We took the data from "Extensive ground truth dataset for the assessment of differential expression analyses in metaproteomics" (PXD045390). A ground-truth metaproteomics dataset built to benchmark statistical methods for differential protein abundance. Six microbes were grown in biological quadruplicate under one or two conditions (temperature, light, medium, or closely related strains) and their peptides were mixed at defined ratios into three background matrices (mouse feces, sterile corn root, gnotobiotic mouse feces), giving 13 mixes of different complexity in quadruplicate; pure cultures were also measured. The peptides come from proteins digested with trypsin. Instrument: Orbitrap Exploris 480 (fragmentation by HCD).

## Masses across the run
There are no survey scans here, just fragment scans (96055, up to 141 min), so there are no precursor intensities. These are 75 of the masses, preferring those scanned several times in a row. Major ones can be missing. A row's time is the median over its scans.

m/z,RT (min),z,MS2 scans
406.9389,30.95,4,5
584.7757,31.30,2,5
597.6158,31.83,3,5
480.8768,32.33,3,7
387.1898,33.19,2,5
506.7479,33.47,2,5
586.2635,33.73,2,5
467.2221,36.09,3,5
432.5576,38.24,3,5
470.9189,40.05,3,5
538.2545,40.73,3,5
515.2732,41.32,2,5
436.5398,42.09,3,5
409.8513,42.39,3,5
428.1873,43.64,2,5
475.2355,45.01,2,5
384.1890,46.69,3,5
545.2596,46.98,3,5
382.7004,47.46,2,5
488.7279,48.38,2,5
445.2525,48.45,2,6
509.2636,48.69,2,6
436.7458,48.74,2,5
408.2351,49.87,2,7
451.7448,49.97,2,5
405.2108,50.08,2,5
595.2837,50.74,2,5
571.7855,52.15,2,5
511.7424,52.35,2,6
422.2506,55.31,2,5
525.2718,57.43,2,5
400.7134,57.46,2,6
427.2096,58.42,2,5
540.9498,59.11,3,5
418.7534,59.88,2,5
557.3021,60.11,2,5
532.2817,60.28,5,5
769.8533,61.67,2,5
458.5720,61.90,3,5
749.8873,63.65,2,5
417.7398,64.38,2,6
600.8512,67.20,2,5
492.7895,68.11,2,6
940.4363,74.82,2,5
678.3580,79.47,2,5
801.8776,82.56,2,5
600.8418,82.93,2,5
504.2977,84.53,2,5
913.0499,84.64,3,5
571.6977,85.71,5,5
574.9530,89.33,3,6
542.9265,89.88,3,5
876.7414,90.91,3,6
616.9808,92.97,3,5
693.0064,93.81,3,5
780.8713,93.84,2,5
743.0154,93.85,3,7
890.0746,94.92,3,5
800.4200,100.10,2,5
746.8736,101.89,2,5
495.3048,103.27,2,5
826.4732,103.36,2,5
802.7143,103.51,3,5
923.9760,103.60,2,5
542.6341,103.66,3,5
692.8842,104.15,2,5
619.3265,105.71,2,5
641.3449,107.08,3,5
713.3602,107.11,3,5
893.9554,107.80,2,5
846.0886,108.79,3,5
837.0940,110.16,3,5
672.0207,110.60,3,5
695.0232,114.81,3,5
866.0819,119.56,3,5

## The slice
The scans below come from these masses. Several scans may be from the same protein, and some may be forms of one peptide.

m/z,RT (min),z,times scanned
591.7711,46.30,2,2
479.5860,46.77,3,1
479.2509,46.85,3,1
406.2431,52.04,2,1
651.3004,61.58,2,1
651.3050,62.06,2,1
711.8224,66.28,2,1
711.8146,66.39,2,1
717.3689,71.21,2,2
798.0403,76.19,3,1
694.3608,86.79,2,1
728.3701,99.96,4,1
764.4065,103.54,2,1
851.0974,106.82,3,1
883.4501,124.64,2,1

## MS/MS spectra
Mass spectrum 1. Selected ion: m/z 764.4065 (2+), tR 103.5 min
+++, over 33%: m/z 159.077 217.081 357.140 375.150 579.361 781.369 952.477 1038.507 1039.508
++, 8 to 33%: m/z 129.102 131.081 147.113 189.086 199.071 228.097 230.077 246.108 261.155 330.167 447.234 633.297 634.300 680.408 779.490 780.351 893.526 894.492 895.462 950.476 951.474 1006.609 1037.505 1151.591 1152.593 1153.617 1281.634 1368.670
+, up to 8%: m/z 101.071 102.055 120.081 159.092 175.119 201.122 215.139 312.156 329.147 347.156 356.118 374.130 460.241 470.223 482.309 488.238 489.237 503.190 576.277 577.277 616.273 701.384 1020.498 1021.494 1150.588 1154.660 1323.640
Peptide candidates:
  NDGSFLNVTPPPLR at M+1 (confidence 0.45)
  NDGSFLNVTPPPIR at M+1 (confidence 0.45)
I/L variants: identical fragment masses.
Fragment ions, assuming the first:
- 120.08: imm F
- 175.12: y1
- 230.08: b2
- 356.12: b4-H2O
- 374.13: b4
- 482.31: y4
- 503.19: b5-H2O
- 579.36: y5
- 616.27: b6-H2O
- 680.41: y6
- 779.49: y7
- 893.53: y8
- 1006.61: y9

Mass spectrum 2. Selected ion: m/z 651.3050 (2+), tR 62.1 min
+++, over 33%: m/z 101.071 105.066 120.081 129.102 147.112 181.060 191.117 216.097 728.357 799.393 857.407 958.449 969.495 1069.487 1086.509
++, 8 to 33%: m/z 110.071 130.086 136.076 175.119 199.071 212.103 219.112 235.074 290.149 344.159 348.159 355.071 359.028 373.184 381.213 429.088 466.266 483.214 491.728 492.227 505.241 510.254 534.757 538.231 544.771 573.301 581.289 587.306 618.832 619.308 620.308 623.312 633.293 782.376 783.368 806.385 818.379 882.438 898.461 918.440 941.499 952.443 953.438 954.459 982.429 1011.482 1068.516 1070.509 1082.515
Peptide candidates:
  SQQTEFAESFK (confidence 0.99)
Fragment ions:
- 101.07: imm Q
- 120.08: imm F
- 129.10: y1-H2O
- 130.09: y1-NH3
- 147.11: y1
- 199.07: b2-NH3
- 216.10: b2
- 344.16: b3
- 381.21: y3
- 510.25: y4
- 534.76: y9-H2O^2
- 581.29: y5
- 728.36: y6
- 857.41: y7
- 958.45: y8
- 1069.49: y9-NH3
- 1086.51: y9

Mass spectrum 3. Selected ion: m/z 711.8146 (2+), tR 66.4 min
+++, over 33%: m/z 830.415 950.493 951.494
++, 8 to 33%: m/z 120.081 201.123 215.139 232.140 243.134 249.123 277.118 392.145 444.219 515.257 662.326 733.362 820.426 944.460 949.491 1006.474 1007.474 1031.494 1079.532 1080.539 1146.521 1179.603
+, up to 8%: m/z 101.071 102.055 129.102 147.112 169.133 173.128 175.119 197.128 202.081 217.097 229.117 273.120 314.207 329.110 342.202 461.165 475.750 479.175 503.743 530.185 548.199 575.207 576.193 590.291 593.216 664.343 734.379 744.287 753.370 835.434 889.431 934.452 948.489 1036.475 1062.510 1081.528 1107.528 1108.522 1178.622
Peptide candidates:
  FEDSNPAFAPDGR (confidence 0.99)
Fragment ions:
- 102.06: imm E
- 120.08: imm F
- 175.12: y1
- 202.08: internal SN
- 232.14: y2
- 249.12: a2
- 277.12: b2
- 392.15: b3
- 444.22: y4
- 461.17: b4-H2O
- 479.18: b4
- 515.26: y5
- 575.21: b5-H2O
- 576.19: b5-NH3
- 593.22: b5
- 662.33: y6
- 733.36: y7
- 744.29: b7-NH3
- 830.42: y8
- 944.46: y9
- 1031.49: y10
- 1146.52: y11

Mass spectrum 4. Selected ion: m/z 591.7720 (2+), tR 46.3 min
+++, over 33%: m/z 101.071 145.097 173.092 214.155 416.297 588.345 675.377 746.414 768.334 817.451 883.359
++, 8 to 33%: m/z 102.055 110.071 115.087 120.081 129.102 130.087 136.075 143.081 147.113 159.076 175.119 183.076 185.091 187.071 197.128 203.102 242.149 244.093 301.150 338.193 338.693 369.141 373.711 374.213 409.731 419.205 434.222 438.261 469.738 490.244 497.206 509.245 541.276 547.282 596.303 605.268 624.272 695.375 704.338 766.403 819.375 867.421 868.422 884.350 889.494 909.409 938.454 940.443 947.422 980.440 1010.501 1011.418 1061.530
Peptide candidates:
  TTAGDIDGNYR (confidence 0.85)
Fragment ions:
- 136.08: imm Y
- 175.12: y1
- 185.09: b2-H2O
- 203.10: b2
- 509.25: y4
- 624.27: y5
- 909.41: y8
- 980.44: y9
Probable co-eluting peptide: TAQDYDAPM(ox)R (2+), giving b2 173.09, b3 301.15, y3 419.21, y4 490.24, y5 605.27, y6 768.33, y7 883.36, y8 1011.42

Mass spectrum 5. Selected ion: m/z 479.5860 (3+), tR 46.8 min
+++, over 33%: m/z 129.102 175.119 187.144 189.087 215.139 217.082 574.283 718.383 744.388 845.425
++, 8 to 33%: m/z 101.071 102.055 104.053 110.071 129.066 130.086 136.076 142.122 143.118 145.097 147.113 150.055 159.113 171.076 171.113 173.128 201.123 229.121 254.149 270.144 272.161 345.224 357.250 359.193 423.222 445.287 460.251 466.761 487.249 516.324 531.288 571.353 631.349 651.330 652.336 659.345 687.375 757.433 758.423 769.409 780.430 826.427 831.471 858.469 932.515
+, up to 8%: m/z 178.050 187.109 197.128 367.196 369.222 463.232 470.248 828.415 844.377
Peptide candidates:
  TDTSVTLSDAAAKR at M+1 (confidence 0.99)
Fragment ions:
- 175.12: y1
- 189.09: a2
- 217.08: b2
- 445.29: y4
- 466.76: y9^2
- 516.32: y5
- 631.35: y6
- 718.38: y7
- 831.47: y8
- 932.52: y9

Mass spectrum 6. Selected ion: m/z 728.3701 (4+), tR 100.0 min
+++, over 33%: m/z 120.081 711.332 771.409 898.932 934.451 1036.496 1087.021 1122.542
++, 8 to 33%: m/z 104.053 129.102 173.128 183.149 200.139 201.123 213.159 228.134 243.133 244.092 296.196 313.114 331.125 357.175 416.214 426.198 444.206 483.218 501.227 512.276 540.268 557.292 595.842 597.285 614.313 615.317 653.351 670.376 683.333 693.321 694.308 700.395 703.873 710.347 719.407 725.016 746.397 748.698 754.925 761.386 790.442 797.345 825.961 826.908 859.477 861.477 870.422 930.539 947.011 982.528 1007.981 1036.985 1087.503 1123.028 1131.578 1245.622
Peptide candidates:
  MSDLNTEGVAGNAAAATAEKGEALIAHAVK (confidence 0.60)
Fragment ions:
- 104.05: imm M
- 129.10: y1-H2O
- 719.41: y14^2
- 754.93: y15^2
- 790.44: y16^2
- 825.96: y17^2
- 861.48: y18^2
- 947.01: y20^2
- 982.53: y21^2

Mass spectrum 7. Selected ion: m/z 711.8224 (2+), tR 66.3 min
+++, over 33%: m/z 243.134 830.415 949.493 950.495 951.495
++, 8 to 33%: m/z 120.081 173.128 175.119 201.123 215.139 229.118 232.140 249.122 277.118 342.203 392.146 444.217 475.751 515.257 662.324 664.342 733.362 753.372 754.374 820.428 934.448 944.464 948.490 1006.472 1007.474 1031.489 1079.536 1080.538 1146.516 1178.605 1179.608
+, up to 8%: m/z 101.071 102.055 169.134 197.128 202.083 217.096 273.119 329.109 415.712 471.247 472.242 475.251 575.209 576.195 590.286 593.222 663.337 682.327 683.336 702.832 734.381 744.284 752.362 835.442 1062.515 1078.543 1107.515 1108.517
Same precursor as scan 3 and at about the same time. Shared peaks include that scan's y4, y5, y6, y7, y8, y9, y10 and y11.
Peptide candidates:
  FEDSNPAFAPDGR (confidence 0.90)
Fragment ions:
- 102.06: imm E
- 120.08: imm F
- 175.12: y1
- 232.14: y2
- 249.12: a2
- 277.12: b2
- 392.15: b3
- 415.71: y8^2
- 444.22: y4
- 515.26: y5
- 575.21: b5-H2O
- 576.20: b5-NH3
- 593.22: b5
- 662.32: y6
- 733.36: y7
- 744.28: b7-NH3
- 830.42: y8
- 944.46: y9
- 1031.49: y10
- 1146.52: y11

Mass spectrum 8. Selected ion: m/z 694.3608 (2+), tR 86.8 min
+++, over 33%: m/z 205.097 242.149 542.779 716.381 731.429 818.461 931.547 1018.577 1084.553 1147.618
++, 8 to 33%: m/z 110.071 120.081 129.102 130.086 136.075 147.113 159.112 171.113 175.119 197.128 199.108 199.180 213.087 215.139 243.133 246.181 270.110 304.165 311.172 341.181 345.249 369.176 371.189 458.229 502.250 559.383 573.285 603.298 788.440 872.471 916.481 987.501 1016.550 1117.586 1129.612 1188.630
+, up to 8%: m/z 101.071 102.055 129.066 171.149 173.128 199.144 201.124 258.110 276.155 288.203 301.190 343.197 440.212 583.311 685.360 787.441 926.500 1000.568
Peptide candidates:
  FGVPDGVITPEEK (confidence 0.98)
Fragment ions:
- 102.06: imm E
- 120.08: imm F
- 129.10: y1-H2O
- 130.09: y1-NH3
- 147.11: y1
- 205.10: b2
- 270.11: internal PDG
- 276.16: y2
- 304.17: b3
- 369.18: internal GVPD
- 502.25: y4
- 542.78: y10^2
- 583.31: y11-H2O^2
- 603.30: y5
- 716.38: y6
- 872.47: y8
- 987.50: y9
- 1084.55: y10
Probable co-eluting peptide: GAIESLSGDTLVVK (2+), giving b2 129.07, b3 242.15, y2 246.18, y3 345.25, b4 371.19, y5 559.38, y7 731.43, y8 818.46, y9 931.55, y10 1018.58, y11 1147.62

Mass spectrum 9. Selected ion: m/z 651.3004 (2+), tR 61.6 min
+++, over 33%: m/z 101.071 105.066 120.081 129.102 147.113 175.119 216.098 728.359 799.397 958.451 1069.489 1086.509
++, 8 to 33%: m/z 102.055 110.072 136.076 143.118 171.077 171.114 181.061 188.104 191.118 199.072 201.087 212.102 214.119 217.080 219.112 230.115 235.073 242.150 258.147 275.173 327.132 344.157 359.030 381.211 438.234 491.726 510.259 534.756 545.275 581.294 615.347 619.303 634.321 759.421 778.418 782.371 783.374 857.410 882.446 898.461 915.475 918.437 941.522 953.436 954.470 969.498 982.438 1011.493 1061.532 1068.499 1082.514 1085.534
The same precursor as scan 2 and at about the same time. Shared peaks include that scan's y1, y3, y4, y5, y6, y7, y8 and y9.
Peptide candidates:
  SQQTEFAESFK (confidence 0.99)
Fragment ions:
- 101.07: imm Q
- 102.06: imm E
- 120.08: imm F
- 129.10: y1-H2O
- 147.11: y1
- 188.10: a2
- 191.12: internal FA-CO
- 199.07: b2-NH3
- 201.09: internal AE
- 212.10: internal QT-H2O
- 216.10: b2
- 217.08: internal ES
- 219.11: internal FA
- 230.12: internal QT
- 327.13: b3-NH3
- 344.16: b3
- 381.21: y3
- 510.26: y4
- 534.76: y9-H2O^2
- 581.29: y5
- 728.36: y6
- 857.41: y7
- 958.45: y8
- 1068.50: y9-H2O
- 1069.49: y9-NH3
- 1086.51: y9

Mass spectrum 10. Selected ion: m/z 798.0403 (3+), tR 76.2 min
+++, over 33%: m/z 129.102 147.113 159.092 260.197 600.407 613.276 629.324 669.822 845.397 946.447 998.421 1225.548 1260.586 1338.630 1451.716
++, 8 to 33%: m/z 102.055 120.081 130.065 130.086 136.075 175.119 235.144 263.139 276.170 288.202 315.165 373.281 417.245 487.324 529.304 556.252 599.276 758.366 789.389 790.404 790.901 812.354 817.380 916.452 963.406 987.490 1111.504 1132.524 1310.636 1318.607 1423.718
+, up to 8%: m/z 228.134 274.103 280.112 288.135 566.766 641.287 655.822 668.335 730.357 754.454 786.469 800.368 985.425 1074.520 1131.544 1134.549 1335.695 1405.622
Peptide candidates:
  FKPDGNASVASGEWTSEPDEIR (confidence 0.99)
Fragment ions:
- 102.06: imm E
- 120.08: imm F
- 159.09: imm W
- 175.12: y1
- 274.10: internal SGE
- 276.17: b2
- 288.20: y2
- 315.17: y5^2
- 417.25: y3
- 566.77: y9^2
- 629.32: y5
- 730.36: b7
- 758.37: y6
- 789.39: a8
- 817.38: b8
- 845.40: y7
- 916.45: b9
- 946.45: y8
- 987.49: b10
- 1074.52: b11
- 1131.54: b12
- 1132.52: y9
- 1260.59: b13
- 1405.62: y12

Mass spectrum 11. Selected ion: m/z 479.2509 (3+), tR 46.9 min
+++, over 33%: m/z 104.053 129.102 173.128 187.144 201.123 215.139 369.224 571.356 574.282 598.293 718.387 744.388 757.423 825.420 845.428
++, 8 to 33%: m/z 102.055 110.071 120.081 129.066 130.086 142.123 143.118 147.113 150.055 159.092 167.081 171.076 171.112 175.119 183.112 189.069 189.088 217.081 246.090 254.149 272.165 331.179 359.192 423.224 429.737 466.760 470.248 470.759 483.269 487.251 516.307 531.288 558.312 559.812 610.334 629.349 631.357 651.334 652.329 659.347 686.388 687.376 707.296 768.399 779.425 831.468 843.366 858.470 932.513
Peptide candidates:
  TDTSVTLSDAAAKR (confidence 0.90)
Fragment ions:
- 175.12: y1
- 189.09: a2
- 217.08: b2
- 466.76: y9^2
- 559.81: y11^2
- 610.33: y12^2
- 631.36: y6
- 718.39: y7
- 831.47: y8
- 932.51: y9
Probable co-eluting peptide: MGGLDNPPR (2+), giving b2 189.07, b3 246.09, y3 369.22, y4 483.27, y5 598.29, y7 768.40, y8 825.42

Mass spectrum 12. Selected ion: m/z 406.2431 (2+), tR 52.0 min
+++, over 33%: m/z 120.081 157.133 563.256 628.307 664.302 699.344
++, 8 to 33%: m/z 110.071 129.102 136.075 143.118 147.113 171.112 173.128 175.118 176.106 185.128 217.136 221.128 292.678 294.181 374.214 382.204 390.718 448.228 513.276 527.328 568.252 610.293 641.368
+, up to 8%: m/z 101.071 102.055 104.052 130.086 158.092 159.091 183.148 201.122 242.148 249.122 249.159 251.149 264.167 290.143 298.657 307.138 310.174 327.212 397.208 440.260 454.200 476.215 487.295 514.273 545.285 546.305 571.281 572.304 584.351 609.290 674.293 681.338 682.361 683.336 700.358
Peptide candidates:
  GLNPAAIR (confidence 0.45)
Fragment ions:
- 143.12: a2
- 158.09: y1-NH3
- 171.11: b2
- 175.12: y1
- 264.17: y5^2
- 382.20: b4
- 527.33: y5
- 641.37: y6

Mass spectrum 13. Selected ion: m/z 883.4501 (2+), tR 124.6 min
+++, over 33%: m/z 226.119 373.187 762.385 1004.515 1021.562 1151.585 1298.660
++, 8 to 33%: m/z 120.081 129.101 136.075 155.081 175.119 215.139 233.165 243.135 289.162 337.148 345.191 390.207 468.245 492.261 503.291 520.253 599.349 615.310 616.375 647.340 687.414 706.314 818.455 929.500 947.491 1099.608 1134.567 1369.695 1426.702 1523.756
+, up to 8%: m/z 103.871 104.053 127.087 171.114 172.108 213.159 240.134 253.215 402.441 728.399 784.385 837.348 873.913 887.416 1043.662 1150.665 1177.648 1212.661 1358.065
Peptide candidates:
  LEPGAFFGEMALLTGGR (confidence 0.99)
Fragment ions:
- 104.05: imm M
- 120.08: imm F
- 127.09: internal PG-CO
- 155.08: internal PG
- 175.12: y1
- 215.14: a2
- 226.12: internal PGA
- 243.14: b2
- 289.16: y3
- 373.19: y4-NH3
- 390.21: y4
- 468.25: b5
- 503.29: y5
- 520.25: internal PGAFF
- 599.35: y6-NH3
- 615.31: b6
- 616.38: y6
- 687.41: y7
- 762.39: b7
- 818.46: y8
- 929.50: y9-H2O
- 947.49: y9
- 1004.52: y10
- 1134.57: y11-NH3
- 1151.59: y11
- 1298.66: y12
- 1369.70: y13
- 1426.70: y14
- 1523.76: y15

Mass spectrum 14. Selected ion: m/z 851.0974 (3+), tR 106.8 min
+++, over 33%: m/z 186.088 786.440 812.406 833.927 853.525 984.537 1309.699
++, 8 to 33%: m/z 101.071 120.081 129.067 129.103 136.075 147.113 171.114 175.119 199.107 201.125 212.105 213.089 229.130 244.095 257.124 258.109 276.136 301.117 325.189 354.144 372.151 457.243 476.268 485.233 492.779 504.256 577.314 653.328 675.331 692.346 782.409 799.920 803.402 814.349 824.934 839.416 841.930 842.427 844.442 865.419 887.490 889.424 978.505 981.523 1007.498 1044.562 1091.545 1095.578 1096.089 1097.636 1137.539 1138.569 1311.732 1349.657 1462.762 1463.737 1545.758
Peptide candidates: no confident match

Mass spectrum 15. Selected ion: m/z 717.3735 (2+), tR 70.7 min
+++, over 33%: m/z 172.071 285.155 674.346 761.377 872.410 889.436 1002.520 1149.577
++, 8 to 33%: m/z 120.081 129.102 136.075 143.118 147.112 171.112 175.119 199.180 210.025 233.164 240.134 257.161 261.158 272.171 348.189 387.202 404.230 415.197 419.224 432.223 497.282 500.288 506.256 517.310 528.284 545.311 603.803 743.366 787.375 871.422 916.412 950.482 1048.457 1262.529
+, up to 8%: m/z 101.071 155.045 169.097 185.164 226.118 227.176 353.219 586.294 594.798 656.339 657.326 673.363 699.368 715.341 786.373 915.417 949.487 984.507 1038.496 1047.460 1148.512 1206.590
Peptide candidates:
  GNLFLQSPASASNK (confidence 0.99)
Fragment ions:
- 101.07: imm Q
- 120.08: imm F
- 129.10: y1-H2O
- 147.11: y1
- 155.05: b2-NH3
- 169.10: internal PA
- 172.07: b2
- 257.16: a3
- 261.16: y2
- 285.16: b3
- 348.19: y3
- 404.23: a4
- 415.20: b4-NH3
- 419.22: y4
- 432.22: b4
- 506.26: y5
- 517.31: a5
- 528.28: b5-NH3
- 545.31: b5
- 656.34: b6-NH3
- 673.36: b6
- 674.35: y7
- 743.37: b7-NH3
- 761.38: y8
- 871.42: y9-H2O
- 872.41: y9-NH3
- 889.44: y9
- 984.51: y10-H2O
- 1002.52: y10
- 1149.58: y11

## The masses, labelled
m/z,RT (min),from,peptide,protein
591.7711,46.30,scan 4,TTAGDIDGNYR,Right handed beta helix domain-containing protein (Q1MLJ6)
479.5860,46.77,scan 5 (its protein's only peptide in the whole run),TDTSVTLSDAAAKR at M+1,HesB family protein (Q1MHN2) (rests on one peptide)
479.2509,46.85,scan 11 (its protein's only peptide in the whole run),TDTSVTLSDAAAKR,HesB family protein (Q1MHN2) (rests on one peptide)
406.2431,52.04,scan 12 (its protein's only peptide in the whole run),GLNPAAIR (only a guess),"gabR, if the peptide is right (rests on one peptide)"
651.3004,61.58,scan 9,SQQTEFAESFK,Creatininase family protein (Q1MBP7)
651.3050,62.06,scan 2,SQQTEFAESFK,Creatininase family protein (Q1MBP7)
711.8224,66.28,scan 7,FEDSNPAFAPDGR,Creatininase family protein (Q1MBP7)
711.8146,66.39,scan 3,FEDSNPAFAPDGR,Creatininase family protein (Q1MBP7)
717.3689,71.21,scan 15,GNLFLQSPASASNK,Right handed beta helix domain-containing protein (Q1MLJ6)
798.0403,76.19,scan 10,FKPDGNASVASGEWTSEPDEIR,Right handed beta helix domain-containing protein (Q1MLJ6)
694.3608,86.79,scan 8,FGVPDGVITPEEK,Creatininase family protein (Q1MBP7)
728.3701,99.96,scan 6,MSDLNTEGVAGNAAAATAEKGEALIAHAVK (uncertain),"Creatininase family protein (Q1MBP7), if the peptide is right"
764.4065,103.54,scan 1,NDGSFLNVTPPPLR at M+1 (I or L uncertain),Right handed beta helix domain-containing protein (Q1MLJ6)
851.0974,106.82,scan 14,not assigned,-
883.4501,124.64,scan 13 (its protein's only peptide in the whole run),LEPGAFFGEMALLTGGR,Cation efflux transmembrane transport protein (Q1MB88) (rests on one peptide)

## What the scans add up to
- Scans 1, 4, 10 and 15: 4 peptides of Right handed beta helix domain-containing protein (RL0663, Q1MLJ6, Rhizobium johnstonii). These scans cover residues 117-130 and 266-312 of its 381 residues.
- Scans 2, 3, 7, 8 and 9: 3 peptides of Creatininase family protein (RL4147, Q1MBP7, Rhizobium johnstonii). These scans cover residues 8-20, 147-159 and 191-201 of its 262 residues. Scan 6 may belong here too.